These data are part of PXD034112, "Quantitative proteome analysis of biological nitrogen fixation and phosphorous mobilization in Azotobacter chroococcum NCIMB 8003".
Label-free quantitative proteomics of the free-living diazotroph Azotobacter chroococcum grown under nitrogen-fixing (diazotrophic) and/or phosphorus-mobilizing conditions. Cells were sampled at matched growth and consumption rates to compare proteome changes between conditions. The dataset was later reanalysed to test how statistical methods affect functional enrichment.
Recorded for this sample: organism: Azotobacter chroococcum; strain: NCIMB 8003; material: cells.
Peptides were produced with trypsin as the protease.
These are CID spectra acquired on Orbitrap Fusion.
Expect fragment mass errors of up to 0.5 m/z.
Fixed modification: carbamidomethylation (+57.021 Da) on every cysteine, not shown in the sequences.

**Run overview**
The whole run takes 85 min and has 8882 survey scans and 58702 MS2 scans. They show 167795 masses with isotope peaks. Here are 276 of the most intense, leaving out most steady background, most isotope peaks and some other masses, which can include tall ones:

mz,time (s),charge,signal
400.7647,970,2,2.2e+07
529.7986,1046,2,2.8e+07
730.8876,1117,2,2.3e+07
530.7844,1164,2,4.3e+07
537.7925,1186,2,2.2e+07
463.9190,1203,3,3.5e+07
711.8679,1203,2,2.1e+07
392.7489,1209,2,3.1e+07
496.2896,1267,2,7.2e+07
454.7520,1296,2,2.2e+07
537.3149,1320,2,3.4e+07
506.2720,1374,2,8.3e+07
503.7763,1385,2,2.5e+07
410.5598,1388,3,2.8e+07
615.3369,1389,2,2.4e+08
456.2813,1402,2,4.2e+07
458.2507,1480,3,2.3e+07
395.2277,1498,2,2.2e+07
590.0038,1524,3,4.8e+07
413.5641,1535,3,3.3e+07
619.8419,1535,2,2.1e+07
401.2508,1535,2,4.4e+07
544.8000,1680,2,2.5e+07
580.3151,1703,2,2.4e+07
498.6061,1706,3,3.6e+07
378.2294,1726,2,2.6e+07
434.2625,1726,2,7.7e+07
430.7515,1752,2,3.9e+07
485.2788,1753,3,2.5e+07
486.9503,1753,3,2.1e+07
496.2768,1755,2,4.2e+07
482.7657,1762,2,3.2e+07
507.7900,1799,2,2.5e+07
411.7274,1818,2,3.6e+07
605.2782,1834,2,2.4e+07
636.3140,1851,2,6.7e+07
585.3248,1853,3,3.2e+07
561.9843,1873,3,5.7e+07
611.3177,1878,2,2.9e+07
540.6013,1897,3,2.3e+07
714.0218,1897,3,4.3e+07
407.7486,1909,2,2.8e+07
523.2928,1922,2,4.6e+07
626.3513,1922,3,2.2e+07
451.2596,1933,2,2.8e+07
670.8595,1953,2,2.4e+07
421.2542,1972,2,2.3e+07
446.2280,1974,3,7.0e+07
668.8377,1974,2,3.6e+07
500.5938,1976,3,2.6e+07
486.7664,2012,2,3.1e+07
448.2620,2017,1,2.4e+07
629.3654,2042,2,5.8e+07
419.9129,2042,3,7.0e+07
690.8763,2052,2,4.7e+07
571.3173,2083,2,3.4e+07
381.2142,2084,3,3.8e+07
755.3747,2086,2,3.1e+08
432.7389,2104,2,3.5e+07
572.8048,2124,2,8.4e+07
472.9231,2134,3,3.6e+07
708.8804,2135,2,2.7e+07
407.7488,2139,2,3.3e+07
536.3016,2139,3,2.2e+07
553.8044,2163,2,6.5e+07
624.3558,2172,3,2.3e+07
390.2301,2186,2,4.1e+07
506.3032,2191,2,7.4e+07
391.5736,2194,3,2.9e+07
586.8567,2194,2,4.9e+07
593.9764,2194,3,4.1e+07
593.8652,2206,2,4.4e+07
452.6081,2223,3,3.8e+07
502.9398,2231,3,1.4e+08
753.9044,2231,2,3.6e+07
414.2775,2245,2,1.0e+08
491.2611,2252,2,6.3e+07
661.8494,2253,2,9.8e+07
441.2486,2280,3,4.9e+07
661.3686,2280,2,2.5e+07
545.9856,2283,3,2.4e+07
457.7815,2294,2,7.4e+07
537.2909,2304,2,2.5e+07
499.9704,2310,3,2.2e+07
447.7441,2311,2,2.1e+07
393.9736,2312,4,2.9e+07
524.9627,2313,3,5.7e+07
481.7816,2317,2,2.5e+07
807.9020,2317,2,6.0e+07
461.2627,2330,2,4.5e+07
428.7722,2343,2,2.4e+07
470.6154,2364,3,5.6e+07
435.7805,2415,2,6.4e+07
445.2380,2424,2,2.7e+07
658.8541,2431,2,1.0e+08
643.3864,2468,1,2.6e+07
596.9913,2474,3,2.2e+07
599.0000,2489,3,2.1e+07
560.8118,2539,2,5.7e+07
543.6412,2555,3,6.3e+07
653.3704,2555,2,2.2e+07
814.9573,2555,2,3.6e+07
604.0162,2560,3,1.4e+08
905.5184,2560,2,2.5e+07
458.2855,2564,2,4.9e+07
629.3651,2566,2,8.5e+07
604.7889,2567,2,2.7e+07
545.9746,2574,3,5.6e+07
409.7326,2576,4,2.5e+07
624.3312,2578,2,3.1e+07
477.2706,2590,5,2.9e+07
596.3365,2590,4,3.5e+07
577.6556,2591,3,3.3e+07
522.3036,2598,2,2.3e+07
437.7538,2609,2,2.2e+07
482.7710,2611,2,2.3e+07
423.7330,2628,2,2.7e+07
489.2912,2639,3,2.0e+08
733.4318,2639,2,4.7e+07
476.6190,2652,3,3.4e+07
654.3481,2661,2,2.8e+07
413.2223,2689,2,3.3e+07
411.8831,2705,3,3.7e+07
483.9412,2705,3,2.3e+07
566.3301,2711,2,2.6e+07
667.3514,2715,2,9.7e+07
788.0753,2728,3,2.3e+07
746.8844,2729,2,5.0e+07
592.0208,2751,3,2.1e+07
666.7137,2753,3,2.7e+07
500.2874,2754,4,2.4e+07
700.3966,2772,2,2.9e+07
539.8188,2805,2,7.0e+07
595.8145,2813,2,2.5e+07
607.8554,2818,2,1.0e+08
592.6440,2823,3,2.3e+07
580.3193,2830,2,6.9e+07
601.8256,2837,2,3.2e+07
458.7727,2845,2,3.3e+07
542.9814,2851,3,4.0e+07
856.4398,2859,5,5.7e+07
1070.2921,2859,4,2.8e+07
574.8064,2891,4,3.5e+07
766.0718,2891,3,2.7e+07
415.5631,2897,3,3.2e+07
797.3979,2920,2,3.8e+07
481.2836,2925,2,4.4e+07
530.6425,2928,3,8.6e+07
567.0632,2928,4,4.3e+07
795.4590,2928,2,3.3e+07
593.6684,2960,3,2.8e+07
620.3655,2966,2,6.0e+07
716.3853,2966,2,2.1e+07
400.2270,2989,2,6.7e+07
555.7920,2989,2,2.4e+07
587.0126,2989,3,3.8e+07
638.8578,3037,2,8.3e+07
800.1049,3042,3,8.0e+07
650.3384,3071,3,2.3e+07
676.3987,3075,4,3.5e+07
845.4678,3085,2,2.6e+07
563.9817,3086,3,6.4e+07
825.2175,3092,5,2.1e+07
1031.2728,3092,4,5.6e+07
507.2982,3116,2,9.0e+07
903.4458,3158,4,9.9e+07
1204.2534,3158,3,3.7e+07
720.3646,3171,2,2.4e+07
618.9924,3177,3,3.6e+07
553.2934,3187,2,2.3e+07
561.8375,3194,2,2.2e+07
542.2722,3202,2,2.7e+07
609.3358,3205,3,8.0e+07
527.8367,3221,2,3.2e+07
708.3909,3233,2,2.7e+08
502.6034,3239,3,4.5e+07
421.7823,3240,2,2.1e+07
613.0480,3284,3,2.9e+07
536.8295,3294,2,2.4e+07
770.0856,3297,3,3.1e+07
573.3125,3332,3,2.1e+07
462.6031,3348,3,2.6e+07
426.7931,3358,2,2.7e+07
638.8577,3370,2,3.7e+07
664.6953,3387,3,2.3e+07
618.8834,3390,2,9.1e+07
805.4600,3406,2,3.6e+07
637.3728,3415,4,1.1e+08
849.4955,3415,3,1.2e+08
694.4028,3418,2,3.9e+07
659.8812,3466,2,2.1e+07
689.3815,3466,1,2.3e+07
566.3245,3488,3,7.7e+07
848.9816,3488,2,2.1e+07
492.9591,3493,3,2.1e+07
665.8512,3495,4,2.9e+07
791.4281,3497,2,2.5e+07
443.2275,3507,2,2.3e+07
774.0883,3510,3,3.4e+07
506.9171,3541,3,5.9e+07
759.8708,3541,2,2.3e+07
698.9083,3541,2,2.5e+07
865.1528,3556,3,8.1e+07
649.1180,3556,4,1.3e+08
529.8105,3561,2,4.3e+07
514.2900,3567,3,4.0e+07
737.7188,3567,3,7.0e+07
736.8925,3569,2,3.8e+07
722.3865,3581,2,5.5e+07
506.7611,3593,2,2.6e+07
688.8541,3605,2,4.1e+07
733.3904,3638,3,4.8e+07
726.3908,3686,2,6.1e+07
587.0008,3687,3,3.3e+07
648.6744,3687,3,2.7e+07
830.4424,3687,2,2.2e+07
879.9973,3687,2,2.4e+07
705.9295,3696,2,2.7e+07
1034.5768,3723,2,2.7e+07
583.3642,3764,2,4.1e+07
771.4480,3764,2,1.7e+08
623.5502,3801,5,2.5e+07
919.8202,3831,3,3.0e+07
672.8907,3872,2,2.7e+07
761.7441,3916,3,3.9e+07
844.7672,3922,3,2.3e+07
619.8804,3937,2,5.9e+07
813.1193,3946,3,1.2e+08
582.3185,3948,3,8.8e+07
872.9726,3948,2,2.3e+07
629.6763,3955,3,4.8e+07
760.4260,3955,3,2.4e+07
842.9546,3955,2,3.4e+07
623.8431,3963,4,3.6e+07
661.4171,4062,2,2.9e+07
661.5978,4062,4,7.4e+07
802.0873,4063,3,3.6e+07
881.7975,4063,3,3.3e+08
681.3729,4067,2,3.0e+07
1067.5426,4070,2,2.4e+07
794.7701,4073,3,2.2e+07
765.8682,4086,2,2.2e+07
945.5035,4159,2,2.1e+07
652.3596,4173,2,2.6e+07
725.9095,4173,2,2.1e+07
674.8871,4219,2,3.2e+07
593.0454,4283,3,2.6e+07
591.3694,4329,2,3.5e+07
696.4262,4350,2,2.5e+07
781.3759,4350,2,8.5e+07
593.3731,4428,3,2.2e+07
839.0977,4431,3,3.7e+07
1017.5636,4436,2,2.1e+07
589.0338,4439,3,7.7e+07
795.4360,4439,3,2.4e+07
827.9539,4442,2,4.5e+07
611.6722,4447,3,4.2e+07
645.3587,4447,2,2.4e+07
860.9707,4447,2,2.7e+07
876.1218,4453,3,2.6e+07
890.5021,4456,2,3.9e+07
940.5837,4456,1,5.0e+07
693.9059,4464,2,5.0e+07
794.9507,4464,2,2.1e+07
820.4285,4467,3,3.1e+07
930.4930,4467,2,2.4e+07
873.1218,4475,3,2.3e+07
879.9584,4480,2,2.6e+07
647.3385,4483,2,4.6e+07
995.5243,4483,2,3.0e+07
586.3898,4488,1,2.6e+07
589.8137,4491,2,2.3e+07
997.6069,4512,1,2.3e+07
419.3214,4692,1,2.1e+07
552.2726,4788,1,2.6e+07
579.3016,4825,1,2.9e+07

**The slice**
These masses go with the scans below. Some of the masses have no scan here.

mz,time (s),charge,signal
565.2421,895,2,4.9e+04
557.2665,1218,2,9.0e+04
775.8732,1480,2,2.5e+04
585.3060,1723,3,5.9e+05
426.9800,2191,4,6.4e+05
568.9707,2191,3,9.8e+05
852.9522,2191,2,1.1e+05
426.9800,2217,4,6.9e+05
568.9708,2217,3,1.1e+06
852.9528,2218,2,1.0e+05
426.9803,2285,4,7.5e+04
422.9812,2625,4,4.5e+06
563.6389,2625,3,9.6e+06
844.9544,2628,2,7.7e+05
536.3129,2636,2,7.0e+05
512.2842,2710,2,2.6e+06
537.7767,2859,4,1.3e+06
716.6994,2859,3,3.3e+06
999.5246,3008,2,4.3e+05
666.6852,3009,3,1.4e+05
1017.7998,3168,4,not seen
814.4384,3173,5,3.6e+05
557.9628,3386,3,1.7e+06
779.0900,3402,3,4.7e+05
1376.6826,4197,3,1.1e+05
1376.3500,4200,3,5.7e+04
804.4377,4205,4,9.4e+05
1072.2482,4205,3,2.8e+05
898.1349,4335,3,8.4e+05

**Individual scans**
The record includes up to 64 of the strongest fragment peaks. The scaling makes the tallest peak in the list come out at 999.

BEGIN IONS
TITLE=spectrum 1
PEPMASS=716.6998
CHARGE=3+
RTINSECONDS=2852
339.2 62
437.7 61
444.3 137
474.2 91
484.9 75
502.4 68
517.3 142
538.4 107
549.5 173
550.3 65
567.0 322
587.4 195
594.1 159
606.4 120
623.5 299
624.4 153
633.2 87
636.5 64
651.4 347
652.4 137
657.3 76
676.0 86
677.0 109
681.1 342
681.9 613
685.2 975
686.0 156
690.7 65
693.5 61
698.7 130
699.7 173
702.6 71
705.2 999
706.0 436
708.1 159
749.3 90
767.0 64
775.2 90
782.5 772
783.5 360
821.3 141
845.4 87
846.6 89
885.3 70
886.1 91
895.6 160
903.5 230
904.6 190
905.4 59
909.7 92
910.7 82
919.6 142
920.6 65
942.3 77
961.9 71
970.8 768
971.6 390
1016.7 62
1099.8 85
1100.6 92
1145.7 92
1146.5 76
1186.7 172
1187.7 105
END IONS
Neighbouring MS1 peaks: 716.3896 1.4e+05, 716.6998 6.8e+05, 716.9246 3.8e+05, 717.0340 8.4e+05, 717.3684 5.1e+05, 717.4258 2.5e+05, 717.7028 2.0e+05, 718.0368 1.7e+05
Call: AHGLEASAHEELGETVGEIAK [high, 99%]
Peak labels: 437.7: b9^2+, 502.4: b10^2+, 517.3: y5, 567.0: b11^2+, 623.5: b12^2+, 767.0: b15^2+, 821.3: y16^2+, 846.6: y8, 903.5: y9, 909.7: b18^2+, 942.3: y18^2+, 970.8: y19^2+, 1016.7: y10, 1145.7: y11, 1146.5: y11 M+1

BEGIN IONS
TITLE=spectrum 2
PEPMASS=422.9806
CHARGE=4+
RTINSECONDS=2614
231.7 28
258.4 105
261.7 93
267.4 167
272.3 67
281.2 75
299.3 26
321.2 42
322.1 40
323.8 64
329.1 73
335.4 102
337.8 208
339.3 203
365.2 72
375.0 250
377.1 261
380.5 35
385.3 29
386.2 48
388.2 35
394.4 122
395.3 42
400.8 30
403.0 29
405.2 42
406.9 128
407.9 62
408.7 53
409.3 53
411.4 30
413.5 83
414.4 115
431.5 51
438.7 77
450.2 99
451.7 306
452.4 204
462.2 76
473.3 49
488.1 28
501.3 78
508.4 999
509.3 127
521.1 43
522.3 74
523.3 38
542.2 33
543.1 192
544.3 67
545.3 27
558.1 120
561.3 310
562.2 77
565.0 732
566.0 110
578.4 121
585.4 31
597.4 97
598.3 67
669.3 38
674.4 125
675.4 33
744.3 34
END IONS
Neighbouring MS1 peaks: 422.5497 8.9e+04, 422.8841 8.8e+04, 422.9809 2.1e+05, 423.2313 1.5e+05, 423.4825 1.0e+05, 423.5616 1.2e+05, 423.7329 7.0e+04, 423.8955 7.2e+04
Call: QHVPVLISEDMVGHK [high, 99%]
Peak labels: 337.8: b6^2+, 339.3: y9^3+, 365.2: b3, 377.1: y10^3+, 394.4: b7^2+, 451.7: y8^2+, 462.2: b4, 508.4: y9^2+, 561.3: b5, 562.2: b5 M+1, 565.0: y10^2+, 674.4: b6, 675.4: b6 M+1

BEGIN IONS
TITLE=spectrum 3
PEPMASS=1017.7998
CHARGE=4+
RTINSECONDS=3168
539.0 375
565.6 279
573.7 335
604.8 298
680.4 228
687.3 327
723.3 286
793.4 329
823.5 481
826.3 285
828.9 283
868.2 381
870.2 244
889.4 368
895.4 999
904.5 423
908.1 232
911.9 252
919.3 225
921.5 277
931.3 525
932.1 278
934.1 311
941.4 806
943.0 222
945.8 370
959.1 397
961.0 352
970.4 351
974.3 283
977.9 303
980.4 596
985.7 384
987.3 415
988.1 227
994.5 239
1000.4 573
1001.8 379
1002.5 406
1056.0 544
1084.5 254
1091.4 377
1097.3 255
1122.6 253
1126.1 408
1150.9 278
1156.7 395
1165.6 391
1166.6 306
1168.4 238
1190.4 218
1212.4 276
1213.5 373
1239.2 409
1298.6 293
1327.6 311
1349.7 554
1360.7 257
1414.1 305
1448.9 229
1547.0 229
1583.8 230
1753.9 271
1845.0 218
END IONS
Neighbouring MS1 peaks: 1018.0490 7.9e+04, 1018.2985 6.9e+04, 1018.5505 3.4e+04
Call: HSKPNPMLGVQGGIVEKEAPLHVSNVAIFNAETNKADR [fairly high, 90%]
Peak labels: 723.3: y20^3+, 904.5: y8, 987.3: b19^2+, 1084.5: y20^2+, 1122.6: b32^3+, 1165.6: y10, 1166.6: y10 M+1, 1349.7: y12, 1360.7: b26^2+, 1448.9: y13

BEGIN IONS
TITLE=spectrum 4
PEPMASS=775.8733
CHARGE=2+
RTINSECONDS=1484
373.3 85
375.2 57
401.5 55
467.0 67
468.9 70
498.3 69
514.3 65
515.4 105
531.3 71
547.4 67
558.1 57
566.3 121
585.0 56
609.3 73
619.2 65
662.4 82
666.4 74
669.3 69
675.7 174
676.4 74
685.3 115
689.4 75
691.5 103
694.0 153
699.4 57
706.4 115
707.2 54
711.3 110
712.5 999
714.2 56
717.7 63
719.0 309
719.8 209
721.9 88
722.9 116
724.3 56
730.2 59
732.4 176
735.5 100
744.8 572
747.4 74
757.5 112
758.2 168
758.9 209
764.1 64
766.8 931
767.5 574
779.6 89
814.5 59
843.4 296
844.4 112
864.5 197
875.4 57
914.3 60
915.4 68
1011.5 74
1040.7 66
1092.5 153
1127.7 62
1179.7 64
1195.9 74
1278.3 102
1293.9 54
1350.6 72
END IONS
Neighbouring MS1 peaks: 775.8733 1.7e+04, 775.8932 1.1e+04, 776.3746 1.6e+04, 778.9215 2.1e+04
Call: ISGGGSEVSAGSSHYR [fairly high, 95%]
Peak labels: 669.3: b8-18, 675.7: y14^2+, 689.4: y6-17, 706.4: y6, 707.2: y6 M+1, 766.8: p-18^2+, 864.5: y8, 1092.5: y10, 1179.7: y11, 1350.6: y14

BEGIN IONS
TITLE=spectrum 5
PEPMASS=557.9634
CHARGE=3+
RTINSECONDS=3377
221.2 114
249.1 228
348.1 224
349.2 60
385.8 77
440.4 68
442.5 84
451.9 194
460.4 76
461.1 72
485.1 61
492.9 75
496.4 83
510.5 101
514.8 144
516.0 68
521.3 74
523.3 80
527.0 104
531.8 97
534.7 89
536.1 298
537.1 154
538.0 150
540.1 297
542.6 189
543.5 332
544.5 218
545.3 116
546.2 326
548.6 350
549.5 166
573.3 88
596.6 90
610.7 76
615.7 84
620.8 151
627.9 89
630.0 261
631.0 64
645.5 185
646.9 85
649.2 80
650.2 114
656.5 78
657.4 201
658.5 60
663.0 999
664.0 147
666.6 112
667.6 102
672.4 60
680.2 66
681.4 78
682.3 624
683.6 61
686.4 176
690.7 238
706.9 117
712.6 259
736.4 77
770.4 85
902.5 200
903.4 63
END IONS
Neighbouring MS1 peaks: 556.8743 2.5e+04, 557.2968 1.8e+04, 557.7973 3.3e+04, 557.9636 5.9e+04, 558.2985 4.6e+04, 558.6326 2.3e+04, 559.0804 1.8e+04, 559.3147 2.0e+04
Against scan 2, this peptide measures about 17.02 Da lighter. The peaks in common include scan 2's y8^2+. Shifted by that mass, divided by the ion's charge: scan 2's b3 to 348.1, b6 to 657.4, b7^2+ to 385.8.
Call: [-17.0265]-QHVPVLISEDMVGHK [high, 99%]
Peak labels: 249.1: b2, 348.1: b3, 385.8: b7^2+, 440.4: y4, 451.9: y8^2+, 657.4: b6, 658.5: b6 M+1, 663.0: y12^2+, 666.6: b12^2+, 686.4: y6, 712.6: y13^2+, 770.4: b7, 902.5: y8, 903.4: y8 M+1

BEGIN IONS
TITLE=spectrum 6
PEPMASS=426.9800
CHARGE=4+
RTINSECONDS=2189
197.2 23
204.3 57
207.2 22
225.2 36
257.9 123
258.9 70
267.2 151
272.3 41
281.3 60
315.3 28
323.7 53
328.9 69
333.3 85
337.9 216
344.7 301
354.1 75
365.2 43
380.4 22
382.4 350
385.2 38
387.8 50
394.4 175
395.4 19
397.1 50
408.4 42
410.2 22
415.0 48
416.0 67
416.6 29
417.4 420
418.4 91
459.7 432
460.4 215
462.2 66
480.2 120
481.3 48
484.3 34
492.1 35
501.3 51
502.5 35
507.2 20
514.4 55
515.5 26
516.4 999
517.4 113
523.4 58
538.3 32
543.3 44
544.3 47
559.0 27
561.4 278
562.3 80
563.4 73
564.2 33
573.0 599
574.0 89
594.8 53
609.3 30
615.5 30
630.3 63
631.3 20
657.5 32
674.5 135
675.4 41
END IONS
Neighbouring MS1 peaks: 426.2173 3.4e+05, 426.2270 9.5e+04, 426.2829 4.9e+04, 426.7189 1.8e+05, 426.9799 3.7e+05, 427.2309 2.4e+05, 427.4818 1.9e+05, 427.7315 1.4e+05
Relative to scan 2, this peptide measures about 16.00 Da heavier. Recurring here: scan 2's b3, b5, b6, b6^2+ and b7^2+. Shifted by that mass, divided by the ion's charge: that scan's y8^2+ to 459.7, y9^2+ to 516.4, y9^3+ to 344.7, y10^2+ to 573.0, y10^3+ to 382.4.
Call: QHVPVLISEDM[+15.9949]VGHK [high, 99%]
Peak labels: 267.2: y2-17, 337.9: b6^2+, 344.7: y9^3+, 365.2: b3, 382.4: y10^3+, 394.4: b7^2+, 459.7: y8^2+, 516.4: y9^2+, 561.4: b5, 562.3: b5 M+1, 573.0: y10^2+, 674.5: b6, 675.4: b6 M+1

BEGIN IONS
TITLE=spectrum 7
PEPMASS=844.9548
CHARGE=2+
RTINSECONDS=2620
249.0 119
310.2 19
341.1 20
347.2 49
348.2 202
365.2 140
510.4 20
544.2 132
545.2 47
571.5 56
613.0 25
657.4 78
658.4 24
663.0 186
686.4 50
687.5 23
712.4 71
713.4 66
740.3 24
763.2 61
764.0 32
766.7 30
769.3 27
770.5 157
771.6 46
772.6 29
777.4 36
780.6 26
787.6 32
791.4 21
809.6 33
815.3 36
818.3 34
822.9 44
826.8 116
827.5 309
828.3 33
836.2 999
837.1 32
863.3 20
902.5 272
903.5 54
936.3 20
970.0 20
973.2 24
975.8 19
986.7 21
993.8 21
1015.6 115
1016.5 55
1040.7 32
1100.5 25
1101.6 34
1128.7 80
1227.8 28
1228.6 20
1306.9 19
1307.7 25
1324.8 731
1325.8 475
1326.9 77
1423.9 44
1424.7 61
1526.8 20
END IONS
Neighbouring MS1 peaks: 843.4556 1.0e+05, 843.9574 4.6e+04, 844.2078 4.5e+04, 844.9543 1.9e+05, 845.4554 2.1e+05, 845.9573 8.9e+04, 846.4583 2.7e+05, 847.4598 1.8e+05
Compared with scan 5, the neutral mass is about 17.03 Da heavier. The peaks in common include that scan's y6, y8, y12^2+ and y13^2+. Moved by the same mass: that scan's b3 to 365.2, b7 to 787.6.
Call: QHVPVLISEDMVGHK [high, 99%]
Peak labels: 347.2: b3-18, 348.2: b3-17, 365.2: b3, 571.5: y5, 657.4: b6-17, 658.4: b6-17 M+1, 663.0: y12^2+, 686.4: y6, 687.5: y6 M+1, 712.4: y13^2+, 770.5: b7-17, 771.6: b7-17 M+1, 787.6: b7, 836.2: p-18^2+, 902.5: y8, 903.5: y8 M+1, 986.7: b9-17, 1015.6: y9, 1016.5: y9 M+1, 1101.6: b10-17, 1128.7: y10, 1227.8: y11, 1228.6: y11 M+1, 1306.9: y12-18, 1307.7: y12-17, 1324.8: y12, 1325.8: y12 M+1, 1423.9: y13

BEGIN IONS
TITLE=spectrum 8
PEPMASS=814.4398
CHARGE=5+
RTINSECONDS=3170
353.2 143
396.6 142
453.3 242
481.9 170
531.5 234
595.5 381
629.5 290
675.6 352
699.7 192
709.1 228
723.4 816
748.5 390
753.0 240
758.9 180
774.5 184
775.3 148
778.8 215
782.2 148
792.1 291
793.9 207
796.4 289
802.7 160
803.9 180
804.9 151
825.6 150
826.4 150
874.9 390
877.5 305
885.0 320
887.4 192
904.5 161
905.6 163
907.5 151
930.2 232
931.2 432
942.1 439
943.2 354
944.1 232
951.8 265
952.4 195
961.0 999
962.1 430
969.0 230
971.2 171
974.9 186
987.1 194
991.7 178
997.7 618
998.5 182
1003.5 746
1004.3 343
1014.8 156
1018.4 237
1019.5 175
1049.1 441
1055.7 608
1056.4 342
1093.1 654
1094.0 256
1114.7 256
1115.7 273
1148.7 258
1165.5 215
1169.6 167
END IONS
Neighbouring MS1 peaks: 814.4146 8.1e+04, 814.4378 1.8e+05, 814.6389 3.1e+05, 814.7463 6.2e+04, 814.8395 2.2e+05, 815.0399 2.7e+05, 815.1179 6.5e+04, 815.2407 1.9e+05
The same neutral mass as scan 3, at another charge and at about the same time. The peaks in common include scan 3's b19^2+, y8, y10 and y20^3+.
Call: HSKPNPMLGVQGGIVEKEAPLHVSNVAIFNAETNKADR [high, 99%]
Peak labels: 353.2: b3, 396.6: b7^2+, 481.9: b9^2+, 531.5: b10^2+, 595.5: b11^2+, 675.6: y12^2+, 709.1: b14^2+, 723.4: y20^3+, 774.5: b7-18 or b22^3+, 825.6: y15^2+, 885.0: y24^3+, 904.5: y8, 905.6: b8, 931.2: b27^3+, 951.8: b18^2+, 987.1: b19^2+, 1003.5: y28^3+, 1018.4: y9, 1019.5: y9 M+1, 1055.7: b30^3+ or y30^3+, 1093.1: y31^3+, 1148.7: y21^2+, 1165.5: y10

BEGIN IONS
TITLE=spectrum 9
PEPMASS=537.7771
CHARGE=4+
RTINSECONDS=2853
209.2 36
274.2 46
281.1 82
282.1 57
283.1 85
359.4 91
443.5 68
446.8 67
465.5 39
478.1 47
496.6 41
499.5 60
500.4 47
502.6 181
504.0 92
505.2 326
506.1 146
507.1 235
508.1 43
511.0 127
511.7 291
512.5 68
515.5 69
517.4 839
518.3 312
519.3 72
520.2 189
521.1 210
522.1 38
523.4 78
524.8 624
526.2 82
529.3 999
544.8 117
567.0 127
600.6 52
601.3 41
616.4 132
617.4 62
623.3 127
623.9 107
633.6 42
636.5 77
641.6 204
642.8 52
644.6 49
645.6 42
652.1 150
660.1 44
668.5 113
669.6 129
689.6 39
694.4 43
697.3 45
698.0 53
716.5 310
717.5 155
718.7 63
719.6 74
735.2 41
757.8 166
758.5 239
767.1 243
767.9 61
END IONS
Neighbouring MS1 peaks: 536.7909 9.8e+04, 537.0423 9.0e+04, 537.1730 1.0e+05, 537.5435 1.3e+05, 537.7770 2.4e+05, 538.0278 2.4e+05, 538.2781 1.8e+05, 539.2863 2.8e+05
Same neutral mass as scan 1, in a different charge state and at about the same time. Shared peaks include scan 1's b10^2+, b11^2+, b12^2+, b15^2+ and y5.
Call: AHGLEASAHEELGETVGEIAK [high, 99%]
Peak labels: 209.2: b2, 359.4: y7^2+, 502.6: b10^2+, 511.7: b15^3+, 517.4: y5, 518.3: y5 M+1, 544.8: b16^3+, 567.0: b11^2+, 616.4: y6, 617.4: y6 M+1, 623.3: b12^2+, 652.1: b13^2+, 716.5: b14^2+, 767.1: b15^2+

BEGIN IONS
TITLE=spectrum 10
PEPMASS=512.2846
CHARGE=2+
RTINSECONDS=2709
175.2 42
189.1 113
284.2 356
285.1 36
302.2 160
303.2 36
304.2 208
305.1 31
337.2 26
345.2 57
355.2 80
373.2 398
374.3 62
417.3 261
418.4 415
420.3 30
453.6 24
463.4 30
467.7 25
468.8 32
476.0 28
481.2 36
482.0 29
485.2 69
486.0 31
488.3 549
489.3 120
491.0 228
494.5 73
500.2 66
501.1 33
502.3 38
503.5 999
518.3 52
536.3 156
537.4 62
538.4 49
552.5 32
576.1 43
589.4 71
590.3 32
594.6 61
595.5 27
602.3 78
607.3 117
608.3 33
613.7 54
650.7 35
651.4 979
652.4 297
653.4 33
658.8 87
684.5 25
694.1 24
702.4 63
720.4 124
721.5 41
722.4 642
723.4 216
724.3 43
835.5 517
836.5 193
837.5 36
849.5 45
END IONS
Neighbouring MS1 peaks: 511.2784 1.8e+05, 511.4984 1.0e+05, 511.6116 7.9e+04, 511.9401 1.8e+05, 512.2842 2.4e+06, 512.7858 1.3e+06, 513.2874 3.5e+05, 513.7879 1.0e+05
Call: STLAYALER [high, 99%]
Peak labels: 175.2: y1, 189.1: b2, 284.2: b3-18, 302.2: b3, 304.2: y2, 345.2: a4, 355.2: b4-18, 373.2: b4, 374.3: b4 M+1, 417.3: y3, 418.4: y7^2+, 488.3: y4, 489.3: y4 M+1, 503.5: p-18^2+, 518.3: b5-18, 536.3: b5, 537.4: b5 M+1, 589.4: b6-18, 590.3: b6-18 M+1, 607.3: b6, 608.3: b6 M+1, 651.4: y5, 652.4: y5 M+1, 702.4: b7-18, 720.4: b7, 721.5: b7 M+1, 722.4: y6, 723.4: y6 M+1, 835.5: y7, 836.5: y7 M+1, 849.5: b8

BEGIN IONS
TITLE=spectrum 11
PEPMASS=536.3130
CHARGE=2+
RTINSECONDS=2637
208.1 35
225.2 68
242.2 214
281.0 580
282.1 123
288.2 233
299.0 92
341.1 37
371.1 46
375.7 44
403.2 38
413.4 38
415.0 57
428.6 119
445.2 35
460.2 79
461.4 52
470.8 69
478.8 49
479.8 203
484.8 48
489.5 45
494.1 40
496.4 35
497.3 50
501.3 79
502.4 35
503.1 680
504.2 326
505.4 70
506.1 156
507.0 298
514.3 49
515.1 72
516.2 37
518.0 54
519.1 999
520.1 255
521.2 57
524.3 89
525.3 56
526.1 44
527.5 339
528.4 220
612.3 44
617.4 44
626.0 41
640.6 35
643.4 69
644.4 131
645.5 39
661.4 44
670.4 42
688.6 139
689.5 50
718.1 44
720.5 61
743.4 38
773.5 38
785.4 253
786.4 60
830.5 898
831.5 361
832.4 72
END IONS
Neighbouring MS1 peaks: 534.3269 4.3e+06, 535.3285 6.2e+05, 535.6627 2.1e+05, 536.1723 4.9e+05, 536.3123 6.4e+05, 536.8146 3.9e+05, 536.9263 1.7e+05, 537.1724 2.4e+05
Call: LQGEIAALEK [high, 99%]
Peak labels: 225.2: b2-17, 242.2: b2, 460.2: y4, 479.8: y9^2+, 514.3: y5-17, 524.3: b5-17, 527.5: p-18^2+, 612.3: b6, 644.4: y6, 645.5: y6 M+1, 773.5: y7, 830.5: y8, 831.5: y8 M+1

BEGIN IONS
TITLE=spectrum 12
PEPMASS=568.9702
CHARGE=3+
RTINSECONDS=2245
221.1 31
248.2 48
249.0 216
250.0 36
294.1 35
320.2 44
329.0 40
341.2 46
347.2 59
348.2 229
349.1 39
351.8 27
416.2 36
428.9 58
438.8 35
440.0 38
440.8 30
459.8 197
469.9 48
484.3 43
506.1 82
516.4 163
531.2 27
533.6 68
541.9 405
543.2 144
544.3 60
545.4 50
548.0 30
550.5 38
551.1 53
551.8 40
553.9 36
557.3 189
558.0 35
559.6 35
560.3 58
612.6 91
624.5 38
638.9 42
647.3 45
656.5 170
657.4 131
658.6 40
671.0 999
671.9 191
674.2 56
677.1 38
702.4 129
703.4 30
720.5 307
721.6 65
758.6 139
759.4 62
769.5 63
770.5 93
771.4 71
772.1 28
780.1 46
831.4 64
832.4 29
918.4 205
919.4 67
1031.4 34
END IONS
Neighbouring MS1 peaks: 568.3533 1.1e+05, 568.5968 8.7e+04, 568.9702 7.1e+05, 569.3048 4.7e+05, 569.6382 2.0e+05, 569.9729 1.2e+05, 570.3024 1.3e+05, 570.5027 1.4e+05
Compared with scan 7, the neutral mass is about 15.99 Da heavier. Shifted by that mass, divided by the ion's charge: scan 7's y6 to 702.4, y8 to 918.4, y9 to 1031.4, y12^2+ to 671.0, y13^2+ to 720.5.
Call: QHVPVLISEDM[+15.9949]VGHK [high, 99%]
Peak labels: 248.2: b2-18, 249.0: b2-17, 341.2: y3, 347.2: b3-18, 348.2: b3-17, 416.2: y7^2+, 459.8: y8^2+, 516.4: y9^2+, 656.5: b6-18, 671.0: y12^2+, 702.4: y6, 703.4: y6 M+1, 720.5: y13^2+, 831.4: y7, 832.4: y7 M+1, 918.4: y8, 919.4: y8 M+1, 1031.4: y9

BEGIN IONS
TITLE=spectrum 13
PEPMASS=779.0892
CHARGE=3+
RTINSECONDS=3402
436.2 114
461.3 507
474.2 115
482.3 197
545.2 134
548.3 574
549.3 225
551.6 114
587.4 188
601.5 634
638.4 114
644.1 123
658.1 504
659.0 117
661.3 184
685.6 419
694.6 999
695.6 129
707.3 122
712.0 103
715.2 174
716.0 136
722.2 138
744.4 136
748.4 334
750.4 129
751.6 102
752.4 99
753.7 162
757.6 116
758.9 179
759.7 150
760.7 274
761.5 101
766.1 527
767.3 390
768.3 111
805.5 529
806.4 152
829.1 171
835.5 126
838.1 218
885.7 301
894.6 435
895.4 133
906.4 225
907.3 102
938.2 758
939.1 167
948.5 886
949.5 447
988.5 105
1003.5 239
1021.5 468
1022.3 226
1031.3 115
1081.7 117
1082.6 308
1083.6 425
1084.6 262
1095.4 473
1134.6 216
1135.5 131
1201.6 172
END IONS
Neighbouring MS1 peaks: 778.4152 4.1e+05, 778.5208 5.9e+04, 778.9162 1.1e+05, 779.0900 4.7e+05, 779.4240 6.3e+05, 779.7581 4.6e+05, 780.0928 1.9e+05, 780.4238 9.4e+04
Call: LAQSHVAAGLPGVLDTGSLSDAQK [high, 99%]
Peak labels: 461.3: y4, 548.3: y5, 549.3: y5 M+1, 601.5: b13^2+, 658.1: b14^2+, 661.3: y6, 694.6: y14^2+, 707.3: b7, 748.4: y7, 766.1: b16^2+, 805.5: y8, 806.4: y8 M+1, 829.1: b18-18^2+, 835.5: b9, 838.1: b18^2+, 885.7: b19-18^2+, 894.6: b19^2+, 906.4: y9, 907.3: y9 M+1, 938.2: b20^2+, 948.5: b10, 949.5: b10 M+1, 1021.5: y10, 1022.3: y10 M+1, 1031.3: b22^2+, 1095.4: b23^2+, 1134.6: y11, 1135.5: y11 M+1, 1201.6: b13

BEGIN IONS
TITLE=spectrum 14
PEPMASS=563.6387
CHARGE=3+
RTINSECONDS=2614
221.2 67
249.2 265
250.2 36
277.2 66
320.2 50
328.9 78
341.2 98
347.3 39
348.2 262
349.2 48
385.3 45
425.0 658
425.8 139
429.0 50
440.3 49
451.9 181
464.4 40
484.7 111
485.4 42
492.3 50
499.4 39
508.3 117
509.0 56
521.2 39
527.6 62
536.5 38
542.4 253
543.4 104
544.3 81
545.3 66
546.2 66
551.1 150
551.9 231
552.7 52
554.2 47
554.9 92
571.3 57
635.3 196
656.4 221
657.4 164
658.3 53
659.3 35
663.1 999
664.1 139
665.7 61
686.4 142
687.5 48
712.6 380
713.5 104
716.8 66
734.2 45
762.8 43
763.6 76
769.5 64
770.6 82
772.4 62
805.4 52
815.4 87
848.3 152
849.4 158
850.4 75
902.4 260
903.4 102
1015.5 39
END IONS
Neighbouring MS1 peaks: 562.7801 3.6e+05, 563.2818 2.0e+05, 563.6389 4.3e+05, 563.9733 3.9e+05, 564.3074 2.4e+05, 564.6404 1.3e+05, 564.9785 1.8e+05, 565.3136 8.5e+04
The same neutral mass as scan 7, at another charge and at about the same time. Recurring here: scan 7's y5, y6, y8, y9, y12^2+ and y13^2+.
Call: QHVPVLISEDMVGHK [high, 99%]
Peak labels: 249.2: b2-17, 341.2: y3, 347.3: b3-18, 348.2: b3-17, 440.3: y4, 451.9: y8^2+, 508.3: y9^2+, 551.1: b10-18^2+, 571.3: y5, 656.4: b6-18, 663.1: y12^2+, 686.4: y6, 687.5: y6 M+1, 712.6: y13^2+, 769.5: b7-18, 815.4: y7, 902.4: y8, 903.4: y8 M+1, 1015.5: y9

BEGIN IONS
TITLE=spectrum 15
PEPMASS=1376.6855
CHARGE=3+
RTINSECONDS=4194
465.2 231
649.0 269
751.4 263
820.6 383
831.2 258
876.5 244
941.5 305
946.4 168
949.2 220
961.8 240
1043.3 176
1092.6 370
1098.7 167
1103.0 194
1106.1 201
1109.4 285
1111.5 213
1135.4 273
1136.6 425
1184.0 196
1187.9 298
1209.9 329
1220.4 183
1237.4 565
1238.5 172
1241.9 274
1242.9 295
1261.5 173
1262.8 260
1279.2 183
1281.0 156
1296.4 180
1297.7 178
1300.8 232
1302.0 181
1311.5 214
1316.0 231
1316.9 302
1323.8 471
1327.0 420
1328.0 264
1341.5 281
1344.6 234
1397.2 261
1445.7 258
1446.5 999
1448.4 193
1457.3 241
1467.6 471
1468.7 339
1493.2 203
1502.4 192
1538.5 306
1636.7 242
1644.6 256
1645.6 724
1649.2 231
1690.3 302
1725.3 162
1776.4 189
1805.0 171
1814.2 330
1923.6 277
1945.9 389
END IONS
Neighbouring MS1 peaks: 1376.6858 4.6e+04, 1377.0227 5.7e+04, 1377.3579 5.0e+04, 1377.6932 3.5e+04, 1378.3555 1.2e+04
Call: YPTAGSSSSAEAQPFYVNSPYGITLAHNGNLTNVDQLSR picked at isotope +1 [medium, 65%] / YPTAGSSSSAEAQPFYVNSPYGITLAHN[+0.9840]GNLTNVDQLSR [very low, 15%] / YPTAGSSSSAEAQPFYVNSPYGITLAHNGN[+0.9840]LTNVDQLSR [very low, 5%] / something else [very low, 15%]
Deamidation and a 13C precursor both add about 1 Da.
Peak labels (first sequence): 751.4: b8 or y21-18^3+, 831.2: y7, 1043.3: y19^2+, 1103.0: b21^2+, 1109.4: b12, 1135.4: y21^2+, 1187.9: b23^2+, 1220.4: b13-17, 1237.4: b13, 1241.9: y23^2+, 1323.8: y24^2+, 1397.2: y25^2+, 1445.7: y26^2+, 1467.6: y13, 1468.7: y13 M+1, 1538.5: y14, 1644.6: b16, 1645.6: y30^2+, 1649.2: b32^2+

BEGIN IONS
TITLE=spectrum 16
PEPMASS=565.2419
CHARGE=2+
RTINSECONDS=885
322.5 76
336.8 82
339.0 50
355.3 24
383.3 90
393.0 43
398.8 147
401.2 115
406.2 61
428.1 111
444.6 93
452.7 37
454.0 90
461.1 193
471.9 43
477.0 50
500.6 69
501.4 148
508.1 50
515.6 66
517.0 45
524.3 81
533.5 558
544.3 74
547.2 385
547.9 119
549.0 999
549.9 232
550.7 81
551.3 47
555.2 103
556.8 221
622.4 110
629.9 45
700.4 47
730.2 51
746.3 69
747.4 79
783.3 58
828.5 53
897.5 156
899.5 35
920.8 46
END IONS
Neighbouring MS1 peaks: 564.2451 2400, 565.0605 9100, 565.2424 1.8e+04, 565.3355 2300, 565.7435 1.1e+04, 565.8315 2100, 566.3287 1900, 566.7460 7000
Call: not identified

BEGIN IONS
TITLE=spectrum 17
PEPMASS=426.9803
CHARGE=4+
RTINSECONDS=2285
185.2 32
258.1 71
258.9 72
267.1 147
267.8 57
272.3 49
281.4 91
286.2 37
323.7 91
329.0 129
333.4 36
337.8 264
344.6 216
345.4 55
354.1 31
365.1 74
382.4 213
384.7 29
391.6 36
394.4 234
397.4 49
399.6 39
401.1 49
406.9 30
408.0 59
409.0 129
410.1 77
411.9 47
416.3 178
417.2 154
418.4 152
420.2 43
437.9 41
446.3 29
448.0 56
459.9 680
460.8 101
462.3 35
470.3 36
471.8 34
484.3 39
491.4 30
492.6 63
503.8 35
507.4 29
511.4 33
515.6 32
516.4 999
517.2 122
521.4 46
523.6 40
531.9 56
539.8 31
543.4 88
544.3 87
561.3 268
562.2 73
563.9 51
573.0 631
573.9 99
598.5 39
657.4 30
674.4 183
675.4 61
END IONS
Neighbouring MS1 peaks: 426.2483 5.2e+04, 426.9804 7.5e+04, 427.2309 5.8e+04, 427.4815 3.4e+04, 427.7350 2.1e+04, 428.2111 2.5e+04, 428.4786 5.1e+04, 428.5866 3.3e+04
The same precursor as scan 6, but 2 min later. The peaks in common include scan 6's b6, b6^2+, b7^2+, y8^2+, y9^2+, y9^3+, y10^2+ and y10^3+.
Call: QHVPVLISEDM[+15.9949]VGHK [fairly high, 90%]
Peak labels: 267.1: y2-17, 281.4: b5^2+, 337.8: b6^2+, 344.6: y9^3+, 382.4: y10^3+, 394.4: b7^2+, 416.3: y7^2+, 459.9: y8^2+, 462.3: b4, 516.4: y9^2+, 543.4: b5-18, 561.3: b5, 562.2: b5 M+1, 573.0: y10^2+, 674.4: b6, 675.4: b6 M+1

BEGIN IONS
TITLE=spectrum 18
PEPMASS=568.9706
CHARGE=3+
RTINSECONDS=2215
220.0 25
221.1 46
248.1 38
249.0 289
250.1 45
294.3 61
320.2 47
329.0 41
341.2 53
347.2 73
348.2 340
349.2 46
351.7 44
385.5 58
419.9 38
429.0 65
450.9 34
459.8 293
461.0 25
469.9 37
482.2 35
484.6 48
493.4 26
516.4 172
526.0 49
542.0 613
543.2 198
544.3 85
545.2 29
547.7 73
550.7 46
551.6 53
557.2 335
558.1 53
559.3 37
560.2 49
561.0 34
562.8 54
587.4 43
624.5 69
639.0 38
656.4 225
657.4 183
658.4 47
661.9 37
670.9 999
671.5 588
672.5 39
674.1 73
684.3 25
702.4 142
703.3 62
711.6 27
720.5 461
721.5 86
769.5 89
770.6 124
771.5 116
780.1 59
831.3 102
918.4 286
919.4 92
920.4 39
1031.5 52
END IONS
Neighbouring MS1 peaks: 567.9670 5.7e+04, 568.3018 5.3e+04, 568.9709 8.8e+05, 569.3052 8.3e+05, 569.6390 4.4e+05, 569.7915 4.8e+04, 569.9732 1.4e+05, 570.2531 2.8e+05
Same precursor as scan 12. Recurring here: that scan's y3, y7, y8, y8^2+, y9, y9^2+, y12^2+ and y13^2+.
Call: QHVPVLISEDM[+15.9949]VGHK [high, 99%]
Peak labels: 248.1: b2-18, 249.0: b2-17, 341.2: y3, 347.2: b3-18, 348.2: b3-17, 459.8: y8^2+, 516.4: y9^2+, 587.4: y5, 656.4: b6-18, 670.9: y12^2+, 684.3: y6-18, 702.4: y6 or b13-18^2+, 720.5: y13^2+, 769.5: b7-18, 831.3: y7, 918.4: y8, 919.4: y8 M+1, 1031.5: y9

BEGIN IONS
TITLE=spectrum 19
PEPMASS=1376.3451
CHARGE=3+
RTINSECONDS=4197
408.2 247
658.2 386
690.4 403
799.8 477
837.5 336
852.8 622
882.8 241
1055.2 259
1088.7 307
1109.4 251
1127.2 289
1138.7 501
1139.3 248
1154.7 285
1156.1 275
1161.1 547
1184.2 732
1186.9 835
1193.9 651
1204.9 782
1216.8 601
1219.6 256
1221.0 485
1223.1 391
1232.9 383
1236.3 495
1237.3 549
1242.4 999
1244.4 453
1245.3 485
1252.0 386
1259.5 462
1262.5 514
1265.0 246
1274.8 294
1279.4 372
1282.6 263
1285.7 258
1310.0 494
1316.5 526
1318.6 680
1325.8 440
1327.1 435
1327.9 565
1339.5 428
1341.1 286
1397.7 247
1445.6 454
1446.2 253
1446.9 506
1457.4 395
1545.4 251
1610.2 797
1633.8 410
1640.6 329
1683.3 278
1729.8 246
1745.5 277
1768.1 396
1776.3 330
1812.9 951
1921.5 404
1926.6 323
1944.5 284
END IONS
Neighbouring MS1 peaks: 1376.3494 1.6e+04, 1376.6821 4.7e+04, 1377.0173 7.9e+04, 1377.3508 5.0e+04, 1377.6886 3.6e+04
Call: YPTAGSSSSAEAQPFYVNSPYGITLAHNGNLTNVDQLSR [medium, 75%] / something else [very low, 25%]
Peak labels: 882.8: y24^3+, 1109.4: b12, 1216.8: y11, 1219.6: b13-18, 1242.4: y23^2+, 1397.7: y25^2+, 1445.6: y26^2+, 1545.4: y28^2+, 1610.2: y29^2+, 1776.3: y33^2+, 1812.9: b35^2+

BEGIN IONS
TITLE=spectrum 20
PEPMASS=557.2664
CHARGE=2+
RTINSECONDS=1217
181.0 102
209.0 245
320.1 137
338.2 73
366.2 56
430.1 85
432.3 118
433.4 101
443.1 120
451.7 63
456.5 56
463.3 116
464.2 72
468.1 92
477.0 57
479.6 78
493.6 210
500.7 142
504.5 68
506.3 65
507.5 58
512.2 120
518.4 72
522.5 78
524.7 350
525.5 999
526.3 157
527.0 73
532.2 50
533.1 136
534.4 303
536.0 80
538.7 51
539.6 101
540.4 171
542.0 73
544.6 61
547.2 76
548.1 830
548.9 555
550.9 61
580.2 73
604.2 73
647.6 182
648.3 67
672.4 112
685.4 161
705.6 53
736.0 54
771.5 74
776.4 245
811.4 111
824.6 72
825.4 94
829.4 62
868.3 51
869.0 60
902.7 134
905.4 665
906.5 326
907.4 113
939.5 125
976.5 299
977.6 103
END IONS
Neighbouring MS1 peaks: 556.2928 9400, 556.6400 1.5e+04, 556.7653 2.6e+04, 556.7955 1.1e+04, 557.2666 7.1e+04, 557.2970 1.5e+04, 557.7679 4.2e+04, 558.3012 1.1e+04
Call: HAEELACGAR [high, 99%]
Peak labels: 209.0: b2, 320.1: b3-18, 338.2: b3, 463.3: y4, 534.4: y5, 548.1: p-18^2+, 580.2: b5, 776.4: y7, 811.4: b7, 868.3: b8, 905.4: y8, 906.5: y8 M+1, 939.5: b9, 976.5: y9, 977.6: y9 M+1

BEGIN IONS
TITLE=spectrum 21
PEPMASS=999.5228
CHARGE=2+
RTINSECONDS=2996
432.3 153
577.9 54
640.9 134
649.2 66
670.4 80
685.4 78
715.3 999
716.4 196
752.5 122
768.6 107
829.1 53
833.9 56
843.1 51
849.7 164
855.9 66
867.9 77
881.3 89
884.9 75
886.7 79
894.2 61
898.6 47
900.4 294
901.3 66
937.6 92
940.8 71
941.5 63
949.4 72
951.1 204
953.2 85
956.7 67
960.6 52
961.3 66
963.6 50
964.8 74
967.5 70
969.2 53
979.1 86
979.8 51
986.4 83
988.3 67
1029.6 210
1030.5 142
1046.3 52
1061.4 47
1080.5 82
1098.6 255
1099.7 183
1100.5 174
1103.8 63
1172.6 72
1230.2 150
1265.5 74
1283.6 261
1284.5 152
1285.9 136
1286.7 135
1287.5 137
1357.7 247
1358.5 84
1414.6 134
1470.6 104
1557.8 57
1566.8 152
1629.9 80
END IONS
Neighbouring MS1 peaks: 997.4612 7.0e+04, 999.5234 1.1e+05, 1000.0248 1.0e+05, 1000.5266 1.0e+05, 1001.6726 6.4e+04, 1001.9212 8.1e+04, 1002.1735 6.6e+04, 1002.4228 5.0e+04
Call: AQAVASLAGEAEGQPSVGEVK [high, 99%]
Peak labels: 432.3: y4, 715.3: y7, 716.4: y7 M+1, 752.5: b9-17, 898.6: b10, 900.4: y9, 901.3: y9 M+1, 941.5: a11, 1029.6: y10, 1030.5: y10 M+1, 1080.5: b12-18, 1098.6: b12, 1099.7: b12 M+1, 1265.5: b14-18, 1283.6: b14, 1284.5: b14 M+1, 1357.7: y14, 1470.6: y15, 1557.8: y16, 1566.8: b17

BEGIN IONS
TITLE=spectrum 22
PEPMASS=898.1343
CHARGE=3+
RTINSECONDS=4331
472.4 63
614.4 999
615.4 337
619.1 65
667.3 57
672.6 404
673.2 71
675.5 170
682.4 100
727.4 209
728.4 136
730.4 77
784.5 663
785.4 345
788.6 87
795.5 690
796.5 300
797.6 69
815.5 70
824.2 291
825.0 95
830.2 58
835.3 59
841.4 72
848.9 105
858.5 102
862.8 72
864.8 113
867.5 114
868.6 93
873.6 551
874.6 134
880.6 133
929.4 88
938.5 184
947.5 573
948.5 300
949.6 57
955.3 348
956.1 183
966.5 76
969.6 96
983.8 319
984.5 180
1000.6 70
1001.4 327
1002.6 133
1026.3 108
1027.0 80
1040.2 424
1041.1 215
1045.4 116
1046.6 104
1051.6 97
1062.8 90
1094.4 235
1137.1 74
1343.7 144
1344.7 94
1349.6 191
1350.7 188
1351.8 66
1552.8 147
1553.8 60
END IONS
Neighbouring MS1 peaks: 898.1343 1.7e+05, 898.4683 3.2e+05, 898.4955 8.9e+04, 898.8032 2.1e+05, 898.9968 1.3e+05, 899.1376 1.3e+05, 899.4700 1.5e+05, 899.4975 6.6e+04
Call: WYGQPHGAPELLPEAVYGLPEVNR [fairly high, 90%]
Peak labels: 614.4: y5, 615.4: y5 M+1, 619.1: b11^2+, 672.6: y12^2+, 675.5: b12^2+, 727.4: y6, 784.5: y7, 788.6: b14^2+, 824.2: b15^2+, 873.6: b16^2+, 929.4: y8-18, 947.5: y8, 948.5: y8 M+1, 955.3: b17^2+, 966.5: a9, 983.8: b18^2+, 1040.2: b19^2+, 1343.7: y12, 1344.7: y12 M+1, 1349.6: b12, 1350.7: b12 M+1

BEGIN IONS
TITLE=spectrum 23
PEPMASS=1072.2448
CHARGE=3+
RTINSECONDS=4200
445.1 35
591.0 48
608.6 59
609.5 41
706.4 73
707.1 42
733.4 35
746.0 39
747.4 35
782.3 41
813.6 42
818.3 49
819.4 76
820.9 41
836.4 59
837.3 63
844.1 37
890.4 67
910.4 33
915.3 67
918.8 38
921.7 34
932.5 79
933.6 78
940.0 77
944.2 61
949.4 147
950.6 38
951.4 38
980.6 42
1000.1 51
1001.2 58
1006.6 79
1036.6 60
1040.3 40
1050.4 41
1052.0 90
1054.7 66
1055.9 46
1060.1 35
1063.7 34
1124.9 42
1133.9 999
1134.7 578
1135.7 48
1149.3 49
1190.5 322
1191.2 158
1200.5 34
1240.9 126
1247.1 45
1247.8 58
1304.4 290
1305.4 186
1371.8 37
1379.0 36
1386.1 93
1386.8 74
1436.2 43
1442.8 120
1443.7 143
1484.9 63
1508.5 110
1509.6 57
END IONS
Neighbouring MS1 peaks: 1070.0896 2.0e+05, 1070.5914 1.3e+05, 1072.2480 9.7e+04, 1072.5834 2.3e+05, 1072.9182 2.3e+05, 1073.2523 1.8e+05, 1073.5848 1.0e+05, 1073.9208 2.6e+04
Call: AQMNYDLIPAVIYTHPEIATVGKTEQALK [fairly high, 90%]
Peak labels: 445.1: b4, 818.3: b7-18, 819.4: b7-17, 836.4: b7, 949.4: b8, 1133.9: y21^2+, 1190.5: y22^2+, 1240.9: y12-18, 1304.4: y24^2+, 1386.1: y25^2+, 1442.8: y26^2+ or b26^2+, 1484.9: y14, 1508.5: y27^2+

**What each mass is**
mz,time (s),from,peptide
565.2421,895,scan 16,unknown
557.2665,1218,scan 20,HAEELACGAR
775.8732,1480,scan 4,ISGGGSEVSAGSSHYR
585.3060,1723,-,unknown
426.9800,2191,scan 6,QHVPVLISEDM[+15.9949]VGHK
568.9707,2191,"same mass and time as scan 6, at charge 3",QHVPVLISEDM[+15.9949]VGHK
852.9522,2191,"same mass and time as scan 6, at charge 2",QHVPVLISEDM[+15.9949]VGHK
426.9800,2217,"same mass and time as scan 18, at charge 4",QHVPVLISEDM[+15.9949]VGHK
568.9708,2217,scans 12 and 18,QHVPVLISEDM[+15.9949]VGHK
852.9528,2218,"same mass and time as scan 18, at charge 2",QHVPVLISEDM[+15.9949]VGHK
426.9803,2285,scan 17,QHVPVLISEDM[+15.9949]VGHK
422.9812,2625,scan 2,QHVPVLISEDMVGHK
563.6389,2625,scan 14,QHVPVLISEDMVGHK
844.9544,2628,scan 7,QHVPVLISEDMVGHK
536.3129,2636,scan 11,LQGEIAALEK
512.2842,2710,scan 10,STLAYALER
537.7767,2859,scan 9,AHGLEASAHEELGETVGEIAK
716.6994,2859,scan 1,AHGLEASAHEELGETVGEIAK
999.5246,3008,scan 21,AQAVASLAGEAEGQPSVGEVK
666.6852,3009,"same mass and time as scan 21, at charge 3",AQAVASLAGEAEGQPSVGEVK
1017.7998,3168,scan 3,HSKPNPMLGVQGGIVEKEAPLHVSNVAIFNAETNKADR
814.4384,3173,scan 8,HSKPNPMLGVQGGIVEKEAPLHVSNVAIFNAETNKADR
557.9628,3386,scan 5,[-17.0265]-QHVPVLISEDMVGHK
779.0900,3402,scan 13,LAQSHVAAGLPGVLDTGSLSDAQK
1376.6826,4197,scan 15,YPTAGSSSSAEAQPFYVNSPYGITLAHNGNLTNVDQLSR picked at isotope +1 (uncertain)
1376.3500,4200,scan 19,YPTAGSSSSAEAQPFYVNSPYGITLAHNGNLTNVDQLSR (uncertain)
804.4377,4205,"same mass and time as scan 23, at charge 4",AQMNYDLIPAVIYTHPEIATVGKTEQALK
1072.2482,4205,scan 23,AQMNYDLIPAVIYTHPEIATVGKTEQALK
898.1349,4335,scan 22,WYGQPHGAPELLPEAVYGLPEVNR